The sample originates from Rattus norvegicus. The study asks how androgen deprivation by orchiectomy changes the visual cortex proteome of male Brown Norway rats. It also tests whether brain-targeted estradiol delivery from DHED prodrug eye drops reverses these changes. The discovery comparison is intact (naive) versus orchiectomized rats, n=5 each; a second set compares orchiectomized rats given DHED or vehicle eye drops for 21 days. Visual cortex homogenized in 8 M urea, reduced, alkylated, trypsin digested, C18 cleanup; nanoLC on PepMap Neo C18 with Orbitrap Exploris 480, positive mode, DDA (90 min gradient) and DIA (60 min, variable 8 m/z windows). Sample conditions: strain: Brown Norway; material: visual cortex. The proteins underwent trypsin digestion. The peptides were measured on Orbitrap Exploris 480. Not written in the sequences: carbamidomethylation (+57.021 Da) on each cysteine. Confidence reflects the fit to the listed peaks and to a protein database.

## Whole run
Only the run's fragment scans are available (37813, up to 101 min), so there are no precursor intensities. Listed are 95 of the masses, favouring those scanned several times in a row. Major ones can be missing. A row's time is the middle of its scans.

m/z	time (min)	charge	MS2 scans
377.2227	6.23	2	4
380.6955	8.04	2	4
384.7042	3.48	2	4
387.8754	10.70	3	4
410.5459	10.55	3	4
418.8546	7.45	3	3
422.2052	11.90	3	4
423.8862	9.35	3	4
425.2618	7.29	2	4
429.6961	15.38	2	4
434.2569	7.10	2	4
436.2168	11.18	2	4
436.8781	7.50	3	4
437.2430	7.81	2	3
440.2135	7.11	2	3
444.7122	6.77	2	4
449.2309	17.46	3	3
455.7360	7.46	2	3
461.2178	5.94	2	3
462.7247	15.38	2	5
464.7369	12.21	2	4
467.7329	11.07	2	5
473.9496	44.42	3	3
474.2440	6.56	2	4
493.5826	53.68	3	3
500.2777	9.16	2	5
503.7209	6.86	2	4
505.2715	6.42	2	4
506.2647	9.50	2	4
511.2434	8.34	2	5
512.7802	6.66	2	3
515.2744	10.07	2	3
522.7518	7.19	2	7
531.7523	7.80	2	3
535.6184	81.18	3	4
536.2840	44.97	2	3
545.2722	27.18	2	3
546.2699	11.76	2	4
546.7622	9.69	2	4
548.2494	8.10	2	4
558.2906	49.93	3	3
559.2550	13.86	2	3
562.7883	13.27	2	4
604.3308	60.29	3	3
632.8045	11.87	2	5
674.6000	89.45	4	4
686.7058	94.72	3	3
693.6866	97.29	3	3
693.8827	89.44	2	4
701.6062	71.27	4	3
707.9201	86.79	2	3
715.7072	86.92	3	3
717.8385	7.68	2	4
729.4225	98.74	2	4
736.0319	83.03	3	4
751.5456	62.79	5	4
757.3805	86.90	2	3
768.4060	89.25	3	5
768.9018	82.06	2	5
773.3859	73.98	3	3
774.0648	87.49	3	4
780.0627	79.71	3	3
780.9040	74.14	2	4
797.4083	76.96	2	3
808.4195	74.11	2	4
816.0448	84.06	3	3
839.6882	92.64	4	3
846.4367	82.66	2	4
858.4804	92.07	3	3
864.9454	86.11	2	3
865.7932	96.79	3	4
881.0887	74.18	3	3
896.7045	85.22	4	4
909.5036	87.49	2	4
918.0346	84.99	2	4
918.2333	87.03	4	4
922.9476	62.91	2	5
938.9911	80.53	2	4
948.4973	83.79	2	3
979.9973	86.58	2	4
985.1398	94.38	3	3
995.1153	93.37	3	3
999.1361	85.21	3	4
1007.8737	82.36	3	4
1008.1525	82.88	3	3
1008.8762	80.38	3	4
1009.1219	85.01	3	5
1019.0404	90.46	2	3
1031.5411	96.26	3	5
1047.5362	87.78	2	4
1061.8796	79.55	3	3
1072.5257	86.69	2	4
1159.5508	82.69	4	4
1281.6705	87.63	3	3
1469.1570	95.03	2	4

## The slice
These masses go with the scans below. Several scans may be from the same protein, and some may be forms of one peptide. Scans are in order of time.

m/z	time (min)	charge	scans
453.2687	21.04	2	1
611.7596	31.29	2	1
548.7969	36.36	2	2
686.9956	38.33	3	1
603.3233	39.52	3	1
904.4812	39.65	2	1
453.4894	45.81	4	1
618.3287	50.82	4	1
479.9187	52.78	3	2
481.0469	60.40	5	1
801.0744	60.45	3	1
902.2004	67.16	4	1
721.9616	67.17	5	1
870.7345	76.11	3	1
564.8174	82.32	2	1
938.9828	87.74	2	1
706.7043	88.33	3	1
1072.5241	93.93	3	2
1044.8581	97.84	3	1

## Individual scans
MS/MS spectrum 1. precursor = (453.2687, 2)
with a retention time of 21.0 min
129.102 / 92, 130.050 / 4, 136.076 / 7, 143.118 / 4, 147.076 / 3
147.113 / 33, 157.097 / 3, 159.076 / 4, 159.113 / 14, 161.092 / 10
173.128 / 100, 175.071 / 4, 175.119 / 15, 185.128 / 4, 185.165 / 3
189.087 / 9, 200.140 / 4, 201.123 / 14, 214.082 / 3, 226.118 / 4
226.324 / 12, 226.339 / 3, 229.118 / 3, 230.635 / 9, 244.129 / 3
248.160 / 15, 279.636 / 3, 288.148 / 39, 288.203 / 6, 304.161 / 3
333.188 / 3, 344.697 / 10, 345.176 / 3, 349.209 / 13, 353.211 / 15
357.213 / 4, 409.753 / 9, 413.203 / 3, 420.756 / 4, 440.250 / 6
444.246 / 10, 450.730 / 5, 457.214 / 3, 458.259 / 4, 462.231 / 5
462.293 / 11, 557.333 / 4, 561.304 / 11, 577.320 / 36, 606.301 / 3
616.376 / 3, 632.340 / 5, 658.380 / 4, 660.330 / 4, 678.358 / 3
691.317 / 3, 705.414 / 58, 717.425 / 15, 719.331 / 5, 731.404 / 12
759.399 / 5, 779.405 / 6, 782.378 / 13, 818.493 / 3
Ion assignments: [(147.113, "y1"), (248.160, "y2"), (349.209, "y3"), (462.293, "y4"), (577.320, "y5"), (705.414, "y6"), (353.211, "y6++"), (818.493, "y7"), (409.753, "y7++"), (201.123, "b2"), (444.246, "b4"), (557.333, "b5"), (658.380, "b6"), (129.102, "y1-H2O"), (344.697, "y6-NH3++"), (173.128, "a2"), (229.118, "int(DI)"), (244.129, "int(KD)"), (357.213, "int(LKD)"), (458.259, "int(KDIT)")]
Possible identities:
1. SLKDITTK - 99%
From: ATP synthase peripheral stalk subunit OSCP, mitochondrial (Atp5po, Q06647)

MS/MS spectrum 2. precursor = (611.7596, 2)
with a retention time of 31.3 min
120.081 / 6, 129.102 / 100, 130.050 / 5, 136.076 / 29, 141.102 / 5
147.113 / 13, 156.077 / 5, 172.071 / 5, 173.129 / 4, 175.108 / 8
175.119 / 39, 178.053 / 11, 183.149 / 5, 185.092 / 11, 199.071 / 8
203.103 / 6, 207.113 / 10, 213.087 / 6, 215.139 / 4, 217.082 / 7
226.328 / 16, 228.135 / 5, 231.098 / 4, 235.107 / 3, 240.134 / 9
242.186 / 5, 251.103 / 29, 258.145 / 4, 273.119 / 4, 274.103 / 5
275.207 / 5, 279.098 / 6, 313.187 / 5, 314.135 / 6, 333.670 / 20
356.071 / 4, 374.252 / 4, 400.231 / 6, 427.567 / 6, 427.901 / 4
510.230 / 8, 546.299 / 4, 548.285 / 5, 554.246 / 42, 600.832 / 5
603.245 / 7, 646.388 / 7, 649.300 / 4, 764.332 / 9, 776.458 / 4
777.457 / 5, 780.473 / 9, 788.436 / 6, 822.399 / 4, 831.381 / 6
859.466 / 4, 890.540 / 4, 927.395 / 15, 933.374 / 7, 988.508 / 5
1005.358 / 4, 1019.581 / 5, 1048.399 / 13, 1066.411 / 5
Ion assignments: [(175.119, "y1"), (510.230, "y4"), (333.670, "y5++"), (554.246, "y8++"), (279.098, "b2"), (933.374, "b7"), (1048.399, "b8"), (273.119, "y2-NH3"), (649.300, "y5-NH3"), (764.332, "y6-NH3"), (927.395, "y7-NH3"), (251.103, "a2"), (603.245, "parent-NH3++"), (136.076, "imm Y")]
Possible identities:
1. DYYDRGYDR - 90%
From: Transformer-2 protein homolog beta (Tra2b, P62997)

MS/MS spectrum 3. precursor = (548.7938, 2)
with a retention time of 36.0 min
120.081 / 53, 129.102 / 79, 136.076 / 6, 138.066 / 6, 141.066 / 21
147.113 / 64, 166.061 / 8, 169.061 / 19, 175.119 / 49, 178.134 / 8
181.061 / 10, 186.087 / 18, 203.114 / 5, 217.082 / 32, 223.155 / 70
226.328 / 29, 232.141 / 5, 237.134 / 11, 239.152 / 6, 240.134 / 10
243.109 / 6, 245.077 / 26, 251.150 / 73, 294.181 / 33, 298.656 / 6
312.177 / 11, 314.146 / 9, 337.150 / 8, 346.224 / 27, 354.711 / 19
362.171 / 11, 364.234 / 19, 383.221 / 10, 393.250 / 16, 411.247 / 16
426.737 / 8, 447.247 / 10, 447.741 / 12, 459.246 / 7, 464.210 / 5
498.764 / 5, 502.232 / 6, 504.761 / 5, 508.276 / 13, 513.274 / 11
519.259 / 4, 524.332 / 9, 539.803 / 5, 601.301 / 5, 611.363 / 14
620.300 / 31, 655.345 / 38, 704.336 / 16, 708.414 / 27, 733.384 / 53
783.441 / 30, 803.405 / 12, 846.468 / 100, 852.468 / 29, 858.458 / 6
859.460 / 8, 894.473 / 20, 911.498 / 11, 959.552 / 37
Ion assignments: [(147.113, "y1"), (294.181, "y2"), (393.250, "y3"), (508.276, "y4"), (655.345, "y5"), (783.441, "y6"), (911.498, "y7"), (513.274, "y8++"), (186.087, "b2"), (314.146, "b3"), (704.336, "b6"), (803.405, "b7"), (129.102, "y1-H2O"), (383.221, "y6-H2O++"), (894.473, "y7-NH3"), (447.247, "y7-H2O++"), (447.741, "y7-NH3++"), (504.761, "y8-NH3++"), (169.061, "b2-NH3"), (362.171, "int(FDV)"), (519.259, "int(QKFD)"), (120.081, "imm F")]
Possible identities:
1. ANQKFDVFK - 99%
From: Cystatin-B (Cstb, P01041)
Another precursor seems to contribute: HLIIGVSSDR [z=2] - y1 175.119, b2 251.150, b3 364.234, y4 464.210, y6 620.300, y7 733.384, y8 846.468, y9 959.552

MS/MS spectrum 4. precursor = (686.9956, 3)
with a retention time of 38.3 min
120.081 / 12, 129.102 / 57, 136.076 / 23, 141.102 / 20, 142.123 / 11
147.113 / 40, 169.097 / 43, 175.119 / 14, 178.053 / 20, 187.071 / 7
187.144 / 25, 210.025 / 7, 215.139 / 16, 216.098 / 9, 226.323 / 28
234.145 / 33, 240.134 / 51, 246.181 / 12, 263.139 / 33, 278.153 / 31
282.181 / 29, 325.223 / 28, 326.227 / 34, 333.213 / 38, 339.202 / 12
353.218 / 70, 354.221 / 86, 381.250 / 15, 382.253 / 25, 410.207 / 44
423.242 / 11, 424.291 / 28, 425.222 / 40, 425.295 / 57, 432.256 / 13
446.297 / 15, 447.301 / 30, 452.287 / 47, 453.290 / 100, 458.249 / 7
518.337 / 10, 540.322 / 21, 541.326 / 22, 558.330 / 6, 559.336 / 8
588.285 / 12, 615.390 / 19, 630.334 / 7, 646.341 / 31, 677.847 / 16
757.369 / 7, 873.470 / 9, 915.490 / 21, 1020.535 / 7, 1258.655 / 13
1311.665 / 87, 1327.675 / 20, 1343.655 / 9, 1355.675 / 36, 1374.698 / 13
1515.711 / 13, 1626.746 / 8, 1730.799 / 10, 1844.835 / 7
Ion assignments: [(147.113, "y1"), (246.181, "y2"), (646.341, "y6"), (873.470, "y8"), (1020.535, "y9"), (1343.655, "y12"), (1515.711, "y14"), (1730.799, "y16"), (1844.835, "y17"), (215.139, "b2"), (129.102, "y1-H2O"), (757.369, "y7-NH3"), (1626.746, "y15-NH3"), (187.144, "a2"), (120.081, "imm F")]
Possible identities:
1. LTNSQGDGEHFVQPSSEVK - 90%
From: Cilia- and flagella-associated protein 36 (Cfap36, Q4V8E4)

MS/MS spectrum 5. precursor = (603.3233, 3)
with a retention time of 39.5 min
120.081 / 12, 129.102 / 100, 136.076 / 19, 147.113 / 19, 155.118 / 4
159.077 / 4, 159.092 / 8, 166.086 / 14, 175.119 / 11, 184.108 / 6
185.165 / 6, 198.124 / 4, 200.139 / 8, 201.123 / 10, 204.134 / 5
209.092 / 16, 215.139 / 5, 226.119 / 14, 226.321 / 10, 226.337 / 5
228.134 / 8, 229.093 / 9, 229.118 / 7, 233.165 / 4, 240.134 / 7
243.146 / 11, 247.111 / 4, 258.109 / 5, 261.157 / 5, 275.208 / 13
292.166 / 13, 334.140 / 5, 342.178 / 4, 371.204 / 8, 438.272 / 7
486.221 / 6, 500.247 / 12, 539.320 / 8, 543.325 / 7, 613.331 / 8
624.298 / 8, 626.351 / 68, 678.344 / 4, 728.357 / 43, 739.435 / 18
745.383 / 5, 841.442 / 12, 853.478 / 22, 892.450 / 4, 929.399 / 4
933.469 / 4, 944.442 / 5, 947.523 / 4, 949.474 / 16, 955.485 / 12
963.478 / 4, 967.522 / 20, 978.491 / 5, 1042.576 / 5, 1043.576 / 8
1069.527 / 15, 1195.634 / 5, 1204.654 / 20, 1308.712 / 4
Ion assignments: [(147.113, "y1"), (275.208, "y2"), (438.272, "y3"), (539.320, "y4"), (626.351, "y5"), (739.435, "y6"), (853.478, "y7"), (967.522, "y8"), (1195.634, "y10"), (1308.712, "y11"), (243.146, "b2"), (371.204, "b3"), (500.247, "b4"), (613.331, "b5"), (728.357, "b6"), (841.442, "b7"), (955.485, "b8"), (1069.527, "b9"), (129.102, "y1-H2O"), (261.157, "y4-H2O++"), (226.119, "b2-NH3"), (200.139, "int(IN-CO)"), (201.123, "int(IS)"), (228.134, "int(IN)"), (229.093, "int(NN)"), (229.118, "int(LD)"), (258.109, "int(QE)"), (292.166, "int(YK)"), (342.178, "int(INN)"), (486.221, "int(QELD)"), (136.076, "imm Y")]
Possible identities:
1. NKQELDINNISTYKK - 99%
From: Calbindin (Calb1, P07171)

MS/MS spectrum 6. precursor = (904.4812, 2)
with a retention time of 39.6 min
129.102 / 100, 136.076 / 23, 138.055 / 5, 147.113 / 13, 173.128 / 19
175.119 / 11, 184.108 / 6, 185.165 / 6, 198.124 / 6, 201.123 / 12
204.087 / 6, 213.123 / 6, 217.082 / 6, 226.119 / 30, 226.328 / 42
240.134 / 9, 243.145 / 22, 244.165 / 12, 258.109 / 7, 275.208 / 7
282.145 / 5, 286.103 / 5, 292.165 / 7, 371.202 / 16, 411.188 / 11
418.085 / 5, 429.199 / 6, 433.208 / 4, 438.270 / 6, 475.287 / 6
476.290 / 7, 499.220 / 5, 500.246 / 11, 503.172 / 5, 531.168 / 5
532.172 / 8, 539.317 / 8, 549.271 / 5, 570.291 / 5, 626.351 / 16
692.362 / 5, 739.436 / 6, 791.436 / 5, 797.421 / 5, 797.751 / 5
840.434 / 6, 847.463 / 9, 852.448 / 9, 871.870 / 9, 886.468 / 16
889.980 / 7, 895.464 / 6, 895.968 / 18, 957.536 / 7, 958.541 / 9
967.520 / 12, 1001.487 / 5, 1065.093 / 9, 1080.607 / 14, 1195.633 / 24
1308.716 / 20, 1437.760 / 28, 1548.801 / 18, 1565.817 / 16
The same neutral mass as scan 5, at another charge and at about the same time. The peaks in common include scan 5's y2, y3, y4, y5, y6, y8, y10 and y11.
Ion assignments: [(147.113, "y1"), (275.208, "y2"), (438.270, "y3"), (539.317, "y4"), (626.351, "y5"), (739.436, "y6"), (967.520, "y8"), (1080.607, "y9"), (1195.633, "y10"), (1308.716, "y11"), (1437.760, "y12"), (1565.817, "y13"), (847.463, "y14++"), (243.145, "b2"), (371.202, "b3"), (500.246, "b4"), (129.102, "y1-H2O"), (1548.801, "y13-NH3"), (226.119, "b2-NH3"), (895.968, "parent-NH3++"), (173.128, "int(IS-CO)"), (201.123, "int(IS)"), (258.109, "int(QE)"), (292.165, "int(YK)"), (136.076, "imm Y")]
Possible identities:
1. NKQELDINNISTYKK - 99%
From: Calbindin (Calb1, P07171)

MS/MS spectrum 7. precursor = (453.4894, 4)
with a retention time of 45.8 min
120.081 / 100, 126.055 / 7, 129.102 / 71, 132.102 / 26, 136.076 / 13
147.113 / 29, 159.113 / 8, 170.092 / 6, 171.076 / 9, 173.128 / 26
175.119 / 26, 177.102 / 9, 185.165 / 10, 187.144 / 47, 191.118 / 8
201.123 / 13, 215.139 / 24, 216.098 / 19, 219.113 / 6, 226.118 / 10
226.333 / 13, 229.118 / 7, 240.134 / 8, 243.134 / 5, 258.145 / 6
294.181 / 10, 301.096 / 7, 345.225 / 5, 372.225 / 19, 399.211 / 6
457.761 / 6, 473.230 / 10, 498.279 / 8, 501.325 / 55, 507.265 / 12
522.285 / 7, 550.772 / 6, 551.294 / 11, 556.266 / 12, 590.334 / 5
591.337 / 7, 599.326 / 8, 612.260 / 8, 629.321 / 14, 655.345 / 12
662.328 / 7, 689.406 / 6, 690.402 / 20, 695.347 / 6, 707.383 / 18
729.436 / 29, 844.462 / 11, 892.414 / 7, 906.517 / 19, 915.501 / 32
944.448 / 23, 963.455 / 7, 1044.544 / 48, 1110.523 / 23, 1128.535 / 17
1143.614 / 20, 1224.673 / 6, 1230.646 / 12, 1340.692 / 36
Relative to scan 3, the neutral mass is about 714.36 Da heavier. Shared peaks include that scan's y1, y2 and y5.
Ion assignments: [(147.113, "y1"), (294.181, "y2"), (655.345, "y5"), (1224.673, "y10"), (216.098, "b2"), (129.102, "y1-H2O"), (120.081, "imm F")]
Possible identities:
1. SQLEEKANQKFDVFK - 90%
From: Cystatin-B (Cstb, P01041)

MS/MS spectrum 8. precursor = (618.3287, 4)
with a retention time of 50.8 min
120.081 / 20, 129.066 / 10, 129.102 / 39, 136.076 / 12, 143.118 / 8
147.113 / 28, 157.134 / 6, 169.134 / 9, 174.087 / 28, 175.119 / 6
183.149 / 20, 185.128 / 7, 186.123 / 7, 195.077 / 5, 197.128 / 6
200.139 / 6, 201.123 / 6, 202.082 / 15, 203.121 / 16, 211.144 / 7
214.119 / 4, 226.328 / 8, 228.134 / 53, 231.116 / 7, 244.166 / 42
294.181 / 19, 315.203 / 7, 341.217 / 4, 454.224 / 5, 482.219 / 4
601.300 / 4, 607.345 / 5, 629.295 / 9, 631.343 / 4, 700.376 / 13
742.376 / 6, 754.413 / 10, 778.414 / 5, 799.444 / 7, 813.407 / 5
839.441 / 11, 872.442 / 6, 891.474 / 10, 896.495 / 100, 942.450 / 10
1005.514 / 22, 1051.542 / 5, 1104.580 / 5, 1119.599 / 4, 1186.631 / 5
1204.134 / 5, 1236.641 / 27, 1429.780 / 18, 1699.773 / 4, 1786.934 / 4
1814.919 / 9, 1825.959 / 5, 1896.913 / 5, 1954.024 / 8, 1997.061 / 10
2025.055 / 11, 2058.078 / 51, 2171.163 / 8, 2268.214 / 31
Ion assignments: none made
Possible identities: none found
Part of the spectrum fits: MVNHFIAEFK [z=2] - y1 147.113, b2 231.116, y2 294.181, b4 482.219, y5 607.345, y6 754.413, b7 813.407, y7 891.474, b8 942.450, y8 1005.514, y9 1104.580

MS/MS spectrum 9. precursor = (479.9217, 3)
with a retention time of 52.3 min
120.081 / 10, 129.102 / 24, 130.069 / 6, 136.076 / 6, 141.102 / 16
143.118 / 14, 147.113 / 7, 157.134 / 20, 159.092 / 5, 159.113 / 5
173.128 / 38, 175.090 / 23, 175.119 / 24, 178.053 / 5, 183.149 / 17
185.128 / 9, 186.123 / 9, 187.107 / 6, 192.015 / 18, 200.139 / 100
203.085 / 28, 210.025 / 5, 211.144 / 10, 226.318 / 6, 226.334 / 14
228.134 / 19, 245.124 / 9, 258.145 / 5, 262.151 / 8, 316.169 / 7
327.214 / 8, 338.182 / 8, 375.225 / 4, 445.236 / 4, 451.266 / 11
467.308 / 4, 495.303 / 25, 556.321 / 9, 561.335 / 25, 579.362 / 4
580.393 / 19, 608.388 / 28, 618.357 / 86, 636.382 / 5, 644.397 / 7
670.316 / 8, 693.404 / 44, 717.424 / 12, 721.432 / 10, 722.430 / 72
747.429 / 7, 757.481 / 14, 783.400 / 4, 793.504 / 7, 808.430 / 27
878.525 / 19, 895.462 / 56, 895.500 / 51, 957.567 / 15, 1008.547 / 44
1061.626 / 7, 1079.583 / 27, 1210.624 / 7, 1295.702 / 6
Ion assignments: [(175.119, "y1"), (338.182, "y2"), (451.266, "y3"), (579.362, "y4"), (636.382, "y5"), (693.404, "y6"), (808.430, "y7"), (895.462, "y8"), (1008.547, "y9"), (1079.583, "y10"), (1210.624, "y11"), (228.134, "b2"), (200.139, "a2"), (316.169, "int(IMA)"), (136.076, "imm Y")]
Possible identities:
1. NIMALSDGGKLYR - 99%
From: Calbindin (Calb1, P07171)

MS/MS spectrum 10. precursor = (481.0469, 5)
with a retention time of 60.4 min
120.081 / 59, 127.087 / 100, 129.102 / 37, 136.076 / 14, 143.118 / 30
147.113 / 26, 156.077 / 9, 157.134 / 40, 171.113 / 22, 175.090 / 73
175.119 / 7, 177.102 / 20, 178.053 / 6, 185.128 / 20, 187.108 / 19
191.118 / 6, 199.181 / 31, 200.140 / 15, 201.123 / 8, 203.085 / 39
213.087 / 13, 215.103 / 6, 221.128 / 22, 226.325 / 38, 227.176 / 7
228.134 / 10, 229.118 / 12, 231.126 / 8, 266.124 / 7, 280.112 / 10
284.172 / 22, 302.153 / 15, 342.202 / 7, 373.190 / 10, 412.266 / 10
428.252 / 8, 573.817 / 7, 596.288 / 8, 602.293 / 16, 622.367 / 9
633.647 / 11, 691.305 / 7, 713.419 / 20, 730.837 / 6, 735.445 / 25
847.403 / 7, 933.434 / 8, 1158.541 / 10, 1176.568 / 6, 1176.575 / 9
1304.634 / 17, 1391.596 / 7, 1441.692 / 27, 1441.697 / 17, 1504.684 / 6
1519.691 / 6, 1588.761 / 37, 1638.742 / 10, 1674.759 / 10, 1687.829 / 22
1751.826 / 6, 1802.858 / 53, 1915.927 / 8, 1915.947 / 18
Ion assignments: [(147.113, "y1"), (284.172, "y2"), (412.266, "y3"), (1176.575, "y10"), (1304.634, "y11"), (1441.692, "y12"), (1588.761, "y13"), (1687.829, "y14"), (1802.858, "y15"), (1915.947, "y16"), (203.085, "b2"), (302.153, "b3"), (373.190, "b4"), (129.102, "y1-H2O"), (175.090, "a2"), (342.202, "int(LID)"), (120.081, "imm F"), (136.076, "imm Y")]
Possible identities:
1. AMVALIDVFHQYSGREGDKHK - 99%
From: Protein S100-B (S100b, P04631)

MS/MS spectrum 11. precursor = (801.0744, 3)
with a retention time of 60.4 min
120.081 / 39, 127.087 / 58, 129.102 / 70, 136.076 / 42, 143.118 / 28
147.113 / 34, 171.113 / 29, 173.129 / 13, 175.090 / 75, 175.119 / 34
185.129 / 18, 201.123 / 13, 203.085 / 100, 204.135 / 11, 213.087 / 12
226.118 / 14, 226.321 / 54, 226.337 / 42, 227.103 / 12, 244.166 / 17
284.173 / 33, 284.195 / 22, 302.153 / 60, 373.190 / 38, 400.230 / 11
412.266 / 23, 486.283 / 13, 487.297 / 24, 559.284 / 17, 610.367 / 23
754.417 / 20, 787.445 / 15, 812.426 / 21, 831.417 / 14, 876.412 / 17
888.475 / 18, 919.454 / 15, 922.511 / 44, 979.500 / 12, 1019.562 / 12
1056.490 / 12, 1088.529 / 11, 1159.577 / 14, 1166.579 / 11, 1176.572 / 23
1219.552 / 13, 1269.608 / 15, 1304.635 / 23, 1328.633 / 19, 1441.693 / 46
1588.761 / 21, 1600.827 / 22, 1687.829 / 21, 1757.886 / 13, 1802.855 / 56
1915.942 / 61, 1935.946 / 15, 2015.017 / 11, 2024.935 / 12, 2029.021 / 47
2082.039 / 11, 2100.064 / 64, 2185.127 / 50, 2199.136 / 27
Same neutral mass as scan 10, at another charge and at about the same time. Recurring here: that scan's y3, y10, y11, y12, y13, y14, y15 and y16.
Ion assignments: [(147.113, "y1"), (284.173, "y2"), (412.266, "y3"), (1176.572, "y10"), (1304.635, "y11"), (1441.693, "y12"), (1588.761, "y13"), (1687.829, "y14"), (1802.855, "y15"), (1915.942, "y16"), (2029.021, "y17"), (2100.064, "y18"), (2199.136, "y19"), (203.085, "b2"), (302.153, "b3"), (373.190, "b4"), (129.102, "y1-H2O"), (2082.039, "y18-H2O"), (175.090, "a2"), (143.118, "int(VA-CO)"), (171.113, "int(VA)"), (185.129, "int(AL)"), (284.195, "int(VAL)"), (120.081, "imm F"), (136.076, "imm Y")]
Possible identities:
1. AMVALIDVFHQYSGREGDKHK - 99%
From: Protein S100-B (S100b, P04631)

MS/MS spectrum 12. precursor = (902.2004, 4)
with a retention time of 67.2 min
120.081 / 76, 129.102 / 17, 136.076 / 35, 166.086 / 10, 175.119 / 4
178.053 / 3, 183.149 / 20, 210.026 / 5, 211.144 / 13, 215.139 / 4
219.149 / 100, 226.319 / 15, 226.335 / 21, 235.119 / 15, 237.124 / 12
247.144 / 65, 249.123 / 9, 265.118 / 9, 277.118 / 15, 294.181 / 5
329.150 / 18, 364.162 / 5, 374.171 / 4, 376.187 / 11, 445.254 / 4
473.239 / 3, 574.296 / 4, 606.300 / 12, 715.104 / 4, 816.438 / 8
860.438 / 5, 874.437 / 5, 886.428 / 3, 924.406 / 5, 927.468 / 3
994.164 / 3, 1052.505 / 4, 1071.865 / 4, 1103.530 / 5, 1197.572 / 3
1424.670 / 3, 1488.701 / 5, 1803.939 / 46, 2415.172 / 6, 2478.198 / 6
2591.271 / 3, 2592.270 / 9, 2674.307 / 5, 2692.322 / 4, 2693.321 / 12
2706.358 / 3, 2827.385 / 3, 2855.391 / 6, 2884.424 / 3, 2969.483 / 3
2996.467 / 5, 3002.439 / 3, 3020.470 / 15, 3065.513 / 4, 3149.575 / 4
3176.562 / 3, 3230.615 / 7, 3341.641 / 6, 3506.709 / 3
Ion assignments: [(166.086, "y1"), (329.150, "y2"), (924.406, "y7"), (1052.505, "y8"), (1424.670, "y11"), (2415.172, "y20"), (3020.470, "y25"), (3230.615, "y27"), (3506.709, "y29"), (247.144, "b2"), (376.187, "b3"), (473.239, "b4"), (3002.439, "y25-H2O"), (3341.641, "y28-H2O"), (219.149, "a2"), (183.149, "int(PL-CO)"), (211.144, "int(PL)"), (215.139, "int(LT)"), (235.119, "int(PH)"), (237.124, "int(TY-CO)"), (249.123, "int(FE-CO)"), (265.118, "int(TY)"), (277.118, "int(FE)"), (364.162, "int(PHE)"), (374.171, "int(FEP)"), (445.254, "int(PLPH)"), (574.296, "int(PLPHE)"), (606.300, "int(PHENK)"), (120.081, "imm F"), (136.076, "imm Y")]
Possible identities:
1. VFEPLPHENKPLTLSSYQTDKEKHDELTYF - 90%
From: Cystatin-B (Cstb, P01041)

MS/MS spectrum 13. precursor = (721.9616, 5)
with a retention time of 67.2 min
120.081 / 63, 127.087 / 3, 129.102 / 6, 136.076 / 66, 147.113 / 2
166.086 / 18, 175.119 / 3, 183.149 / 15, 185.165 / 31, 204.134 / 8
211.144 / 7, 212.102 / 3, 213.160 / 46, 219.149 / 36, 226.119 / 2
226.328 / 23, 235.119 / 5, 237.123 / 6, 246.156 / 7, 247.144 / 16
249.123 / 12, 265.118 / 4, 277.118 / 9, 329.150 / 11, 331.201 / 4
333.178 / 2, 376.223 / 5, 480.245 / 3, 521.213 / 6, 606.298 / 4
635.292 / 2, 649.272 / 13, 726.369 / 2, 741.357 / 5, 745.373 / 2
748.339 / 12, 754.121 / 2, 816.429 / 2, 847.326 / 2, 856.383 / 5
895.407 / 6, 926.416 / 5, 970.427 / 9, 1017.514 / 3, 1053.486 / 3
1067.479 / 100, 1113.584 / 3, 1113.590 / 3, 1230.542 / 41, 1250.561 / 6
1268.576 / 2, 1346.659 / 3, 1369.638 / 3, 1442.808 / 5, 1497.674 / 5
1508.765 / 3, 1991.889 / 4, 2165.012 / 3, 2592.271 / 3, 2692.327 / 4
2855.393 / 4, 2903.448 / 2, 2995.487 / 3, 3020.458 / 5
The same neutral mass as scan 12, in a different charge state and at about the same time. The peaks in common include scan 12's b2, y1, y2 and y25.
Ion assignments: [(166.086, "y1"), (329.150, "y2"), (635.292, "y15+++"), (3020.458, "y25"), (247.144, "b2"), (219.149, "a2"), (606.298, "int(PHENK)"), (120.081, "imm F"), (136.076, "imm Y")]
Possible identities:
1. VFEPLPHENKPLTLSSYQTDKEKHDELTYF - 60%
From: Cystatin-B (Cstb, P01041), if the peptide is right
Another precursor seems to contribute: VLYPNDNFFEGK [z=2] - y1 147.113, y2 204.134, b2 213.160, y3 333.178, b3 376.223, y4 480.245, y6 741.357, y7 856.383, y8 970.427, y9 1067.479, y10 1230.542

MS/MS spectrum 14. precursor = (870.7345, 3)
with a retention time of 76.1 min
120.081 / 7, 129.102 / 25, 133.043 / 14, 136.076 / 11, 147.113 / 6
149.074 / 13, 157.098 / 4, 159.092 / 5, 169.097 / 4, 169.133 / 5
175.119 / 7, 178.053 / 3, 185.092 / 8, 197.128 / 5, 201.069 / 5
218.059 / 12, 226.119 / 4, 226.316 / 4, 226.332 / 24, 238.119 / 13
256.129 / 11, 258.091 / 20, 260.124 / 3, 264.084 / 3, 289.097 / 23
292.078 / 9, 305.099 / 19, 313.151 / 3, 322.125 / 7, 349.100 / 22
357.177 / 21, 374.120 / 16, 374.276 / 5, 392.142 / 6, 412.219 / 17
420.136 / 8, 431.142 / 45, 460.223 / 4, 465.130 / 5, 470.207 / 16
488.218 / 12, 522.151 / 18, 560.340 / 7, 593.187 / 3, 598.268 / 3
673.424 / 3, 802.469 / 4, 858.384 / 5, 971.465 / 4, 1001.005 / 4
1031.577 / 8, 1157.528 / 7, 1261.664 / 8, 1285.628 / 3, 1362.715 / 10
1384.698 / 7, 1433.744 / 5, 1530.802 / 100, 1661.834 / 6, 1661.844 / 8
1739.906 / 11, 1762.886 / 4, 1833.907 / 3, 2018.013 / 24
Ion assignments: [(147.113, "y1"), (374.276, "y3"), (560.340, "y5"), (673.424, "y6"), (802.469, "y7"), (1031.577, "y9"), (1261.664, "y11"), (1362.715, "y12"), (1433.744, "y13"), (1530.802, "y14"), (1661.844, "y15"), (1762.886, "y16"), (2018.013, "y19"), (305.099, "b2"), (465.130, "b3"), (522.151, "b4"), (593.187, "b5"), (129.102, "y1-H2O"), (1001.005, "y19-NH3++"), (226.119, "int(GAP)"), (238.119, "int(APS-H2O)"), (256.129, "int(APS)"), (260.124, "int(SAT)"), (289.097, "int(CGA)"), (313.151, "int(GAPS)"), (349.100, "int(MCG)"), (357.177, "int(PSAT)"), (420.136, "int(MCGA)"), (488.218, "int(PSATM)"), (133.043, "imm C(cam)")]
Possible identities:
1. (+42.01)-MMCGAPSATMPATTETQEIADKVK - 99%
From: Cystatin-B (Cstb, P01041)

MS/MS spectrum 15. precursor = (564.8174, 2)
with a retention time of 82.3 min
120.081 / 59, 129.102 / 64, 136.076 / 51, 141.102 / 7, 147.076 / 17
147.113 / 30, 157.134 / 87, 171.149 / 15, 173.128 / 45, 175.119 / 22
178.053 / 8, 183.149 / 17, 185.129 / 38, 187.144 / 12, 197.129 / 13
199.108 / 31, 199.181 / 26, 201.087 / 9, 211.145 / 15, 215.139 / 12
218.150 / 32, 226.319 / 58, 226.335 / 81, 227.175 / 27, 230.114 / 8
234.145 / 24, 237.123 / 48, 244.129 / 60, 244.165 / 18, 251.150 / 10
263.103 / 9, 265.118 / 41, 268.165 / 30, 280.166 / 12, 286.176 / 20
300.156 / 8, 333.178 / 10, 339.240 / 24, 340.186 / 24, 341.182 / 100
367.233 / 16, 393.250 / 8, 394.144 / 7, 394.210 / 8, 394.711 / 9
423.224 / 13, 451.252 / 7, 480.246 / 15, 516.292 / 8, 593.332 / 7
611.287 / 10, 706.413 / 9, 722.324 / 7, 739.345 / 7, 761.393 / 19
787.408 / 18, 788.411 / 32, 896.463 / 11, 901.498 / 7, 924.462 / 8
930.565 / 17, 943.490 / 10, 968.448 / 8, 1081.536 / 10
Ion assignments: [(147.076, "y1"), (244.129, "y2"), (341.182, "y3"), (265.118, "b2"), (237.123, "a2"), (136.076, "imm Y")]
Possible identities:
1. TYLPLSLPPQ - 60%
From: ATP synthase F(0) complex subunit 8 (Mt-atp8, P11608), if the peptide is right

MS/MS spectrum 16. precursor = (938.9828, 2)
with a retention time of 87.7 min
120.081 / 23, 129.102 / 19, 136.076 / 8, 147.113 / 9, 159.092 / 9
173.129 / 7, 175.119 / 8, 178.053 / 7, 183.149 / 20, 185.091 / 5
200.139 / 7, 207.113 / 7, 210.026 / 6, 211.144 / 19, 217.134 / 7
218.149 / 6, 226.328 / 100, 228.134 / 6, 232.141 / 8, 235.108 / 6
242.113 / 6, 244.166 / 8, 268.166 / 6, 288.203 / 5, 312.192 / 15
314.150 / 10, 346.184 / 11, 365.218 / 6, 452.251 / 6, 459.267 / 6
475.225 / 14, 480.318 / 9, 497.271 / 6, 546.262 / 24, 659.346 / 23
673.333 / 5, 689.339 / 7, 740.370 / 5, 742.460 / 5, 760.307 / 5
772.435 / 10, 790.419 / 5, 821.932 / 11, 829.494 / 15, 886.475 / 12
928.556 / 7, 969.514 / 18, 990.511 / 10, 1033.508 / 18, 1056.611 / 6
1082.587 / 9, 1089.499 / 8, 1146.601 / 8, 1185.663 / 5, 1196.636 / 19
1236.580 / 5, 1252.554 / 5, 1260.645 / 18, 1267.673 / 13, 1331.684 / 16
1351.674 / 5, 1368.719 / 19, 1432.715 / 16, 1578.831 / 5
Ion assignments: [(175.119, "y1"), (232.141, "y2"), (346.184, "y3"), (475.225, "y4"), (546.262, "y5"), (659.346, "y6"), (772.435, "y7"), (886.475, "y8"), (1033.508, "y9"), (1146.601, "y10"), (1260.645, "y11"), (1432.715, "y13"), (821.932, "y15++"), (235.108, "b2"), (969.514, "y9-CH4SO"), (1082.587, "y10-CH4SO"), (1196.636, "y11-CH4SO"), (1267.673, "y12-CH4SO"), (1368.719, "y13-CH4SO"), (314.150, "b3-H2O"), (207.113, "a2"), (312.192, "int(PLT)"), (497.271, "int(PLTAN)"), (120.081, "imm F")]
Possible identities:
1. FSPLTANLM(+15.99)NLLAENGR - 99%
From: ATP synthase peripheral stalk subunit OSCP, mitochondrial (Atp5po, Q06647)

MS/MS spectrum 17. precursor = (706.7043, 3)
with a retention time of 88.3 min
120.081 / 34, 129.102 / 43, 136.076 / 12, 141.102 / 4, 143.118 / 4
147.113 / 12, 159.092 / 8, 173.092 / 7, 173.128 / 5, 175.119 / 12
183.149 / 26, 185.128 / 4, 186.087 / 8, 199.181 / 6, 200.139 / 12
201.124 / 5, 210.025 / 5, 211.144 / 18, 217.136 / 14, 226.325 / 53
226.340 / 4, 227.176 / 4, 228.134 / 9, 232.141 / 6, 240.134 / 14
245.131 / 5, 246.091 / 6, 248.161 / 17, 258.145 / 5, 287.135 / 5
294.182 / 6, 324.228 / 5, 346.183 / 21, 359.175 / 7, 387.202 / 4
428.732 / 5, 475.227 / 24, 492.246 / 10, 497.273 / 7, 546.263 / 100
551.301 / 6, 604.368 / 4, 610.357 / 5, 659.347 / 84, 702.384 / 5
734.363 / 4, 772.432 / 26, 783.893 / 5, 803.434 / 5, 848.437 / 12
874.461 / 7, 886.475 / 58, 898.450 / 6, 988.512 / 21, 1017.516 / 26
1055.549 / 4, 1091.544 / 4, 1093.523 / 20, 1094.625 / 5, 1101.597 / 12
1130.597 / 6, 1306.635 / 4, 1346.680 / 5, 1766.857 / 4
Against scan 16, this peptide measures about 241.14 Da heavier. Recurring here: scan 16's y1, y2, y3, y4, y5, y6, y7 and y8.
Ion assignments: [(175.119, "y1"), (232.141, "y2"), (346.183, "y3"), (475.227, "y4"), (546.263, "y5"), (659.347, "y6"), (772.432, "y7"), (886.475, "y8"), (1017.516, "y9"), (1130.597, "y10"), (258.145, "b2"), (492.246, "b4"), (702.384, "b6"), (803.434, "b7"), (874.461, "b8"), (988.512, "b9"), (1101.597, "b10"), (551.301, "b10++"), (1346.680, "b12"), (240.134, "b2-H2O"), (387.202, "b3-H2O"), (428.732, "b8-H2O++"), (173.092, "int(TA)"), (183.149, "int(PL-CO)"), (185.128, "int(LA)"), (186.087, "int(AN)"), (199.181, "int(LL-CO)"), (200.139, "int(NL-CO)"), (211.144, "int(PL)"), (217.136, "int(LM-CO)"), (227.176, "int(LL)"), (228.134, "int(NL)"), (245.131, "int(LM)"), (246.091, "int(MN)"), (287.135, "int(TAN)"), (359.175, "int(NLM)"), (497.273, "int(PLTAN)"), (610.357, "int(PLTANL)"), (120.081, "imm F")]
Possible identities:
1. EKFSPLTANLMNLLAENGR - 99%
From: ATP synthase peripheral stalk subunit OSCP, mitochondrial (Atp5po, Q06647)

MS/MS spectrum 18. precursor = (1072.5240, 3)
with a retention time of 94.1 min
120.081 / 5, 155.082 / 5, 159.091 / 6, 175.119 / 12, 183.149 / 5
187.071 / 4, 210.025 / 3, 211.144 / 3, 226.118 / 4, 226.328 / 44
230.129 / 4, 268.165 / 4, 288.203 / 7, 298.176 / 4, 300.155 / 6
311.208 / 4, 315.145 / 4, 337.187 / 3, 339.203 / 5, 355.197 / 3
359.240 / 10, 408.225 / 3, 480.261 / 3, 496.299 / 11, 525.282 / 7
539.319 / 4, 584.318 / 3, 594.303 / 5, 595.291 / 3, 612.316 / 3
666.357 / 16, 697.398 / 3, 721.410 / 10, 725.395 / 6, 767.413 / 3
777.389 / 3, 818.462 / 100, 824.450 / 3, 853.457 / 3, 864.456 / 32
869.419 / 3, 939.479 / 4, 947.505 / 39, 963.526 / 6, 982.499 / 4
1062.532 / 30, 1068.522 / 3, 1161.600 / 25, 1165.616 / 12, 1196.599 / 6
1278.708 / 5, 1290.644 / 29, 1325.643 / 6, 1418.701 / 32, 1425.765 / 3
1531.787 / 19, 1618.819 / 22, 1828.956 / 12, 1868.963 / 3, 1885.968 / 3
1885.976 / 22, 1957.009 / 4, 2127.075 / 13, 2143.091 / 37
Ion assignments: none made
Possible identities: no peptide assigned

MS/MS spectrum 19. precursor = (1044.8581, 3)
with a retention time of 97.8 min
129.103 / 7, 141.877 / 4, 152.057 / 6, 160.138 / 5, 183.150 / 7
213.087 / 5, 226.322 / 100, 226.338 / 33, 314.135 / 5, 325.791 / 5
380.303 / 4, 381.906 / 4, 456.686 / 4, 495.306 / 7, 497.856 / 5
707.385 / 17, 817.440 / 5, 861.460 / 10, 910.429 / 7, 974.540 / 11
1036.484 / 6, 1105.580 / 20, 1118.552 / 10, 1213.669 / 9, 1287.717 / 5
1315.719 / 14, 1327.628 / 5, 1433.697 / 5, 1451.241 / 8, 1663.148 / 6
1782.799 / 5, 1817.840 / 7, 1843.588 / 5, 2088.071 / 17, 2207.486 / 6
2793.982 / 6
Ion assignments: [(817.440, "y8"), (1118.552, "y10"), (1433.697, "y13"), (1817.840, "y17"), (495.306, "b4"), (707.385, "b6"), (861.460, "b8"), (974.540, "b9"), (1105.580, "b10"), (1315.719, "b12"), (129.103, "y1-H2O"), (1287.717, "a12"), (314.135, "int(PDT)")]
Possible identities:
1. RQPIPDPGLMPLPDTASDLDWSNLVDAAK - 90%
From: Signal-induced proliferation-associated 1-like protein 1 (Sipa1l1, O35412)

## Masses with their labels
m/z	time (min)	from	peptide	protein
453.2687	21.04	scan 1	SLKDITTK	Atp5po
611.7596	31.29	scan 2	DYYDRGYDR	Tra2b
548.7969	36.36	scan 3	ANQKFDVFK	Cstb
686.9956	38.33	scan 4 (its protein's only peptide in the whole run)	LTNSQGDGEHFVQPSSEVK	Cfap36 (rests on one peptide)
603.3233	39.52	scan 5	NKQELDINNISTYKK	Calb1
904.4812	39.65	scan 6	NKQELDINNISTYKK	Calb1
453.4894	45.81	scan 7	SQLEEKANQKFDVFK	Cstb
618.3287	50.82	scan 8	no label	-
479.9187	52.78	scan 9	NIMALSDGGKLYR	Calb1
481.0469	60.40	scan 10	AMVALIDVFHQYSGREGDKHK	S100b
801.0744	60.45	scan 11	AMVALIDVFHQYSGREGDKHK	S100b
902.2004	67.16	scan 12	VFEPLPHENKPLTLSSYQTDKEKHDELTYF	Cstb
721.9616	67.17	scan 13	VFEPLPHENKPLTLSSYQTDKEKHDELTYF (uncertain)	Cstb, if the peptide is right
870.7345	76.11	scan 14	(+42.01)-MMCGAPSATMPATTETQEIADKVK	Cstb
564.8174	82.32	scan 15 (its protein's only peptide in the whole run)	TYLPLSLPPQ (uncertain)	Mt-atp8, if the peptide is right (rests on one peptide)
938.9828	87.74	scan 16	FSPLTANLM(+15.99)NLLAENGR	Atp5po
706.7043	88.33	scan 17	EKFSPLTANLMNLLAENGR	Atp5po
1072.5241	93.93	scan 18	no label	-
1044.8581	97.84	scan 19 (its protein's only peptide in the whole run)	RQPIPDPGLMPLPDTASDLDWSNLVDAAK	Sipa1l1 (rests on one peptide)

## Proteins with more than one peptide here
- Scans 1, 16 and 17: 3 peptides of ATP synthase peripheral stalk subunit OSCP, mitochondrial (Atp5po, Q06647). These scans cover residues 91-117 of its 213 residues.
- Scans 3, 7, 12 and 14: 4 peptides of Cystatin-B (Cstb, P01041). These scans cover residues 1-39 and 69-98 of its 98 residues. Scan 13 may belong here too.
- Scans 5, 6 and 9: 2 peptides of Calbindin (Calb1, P07171). These scans cover residues 222-249 of its 261 residues.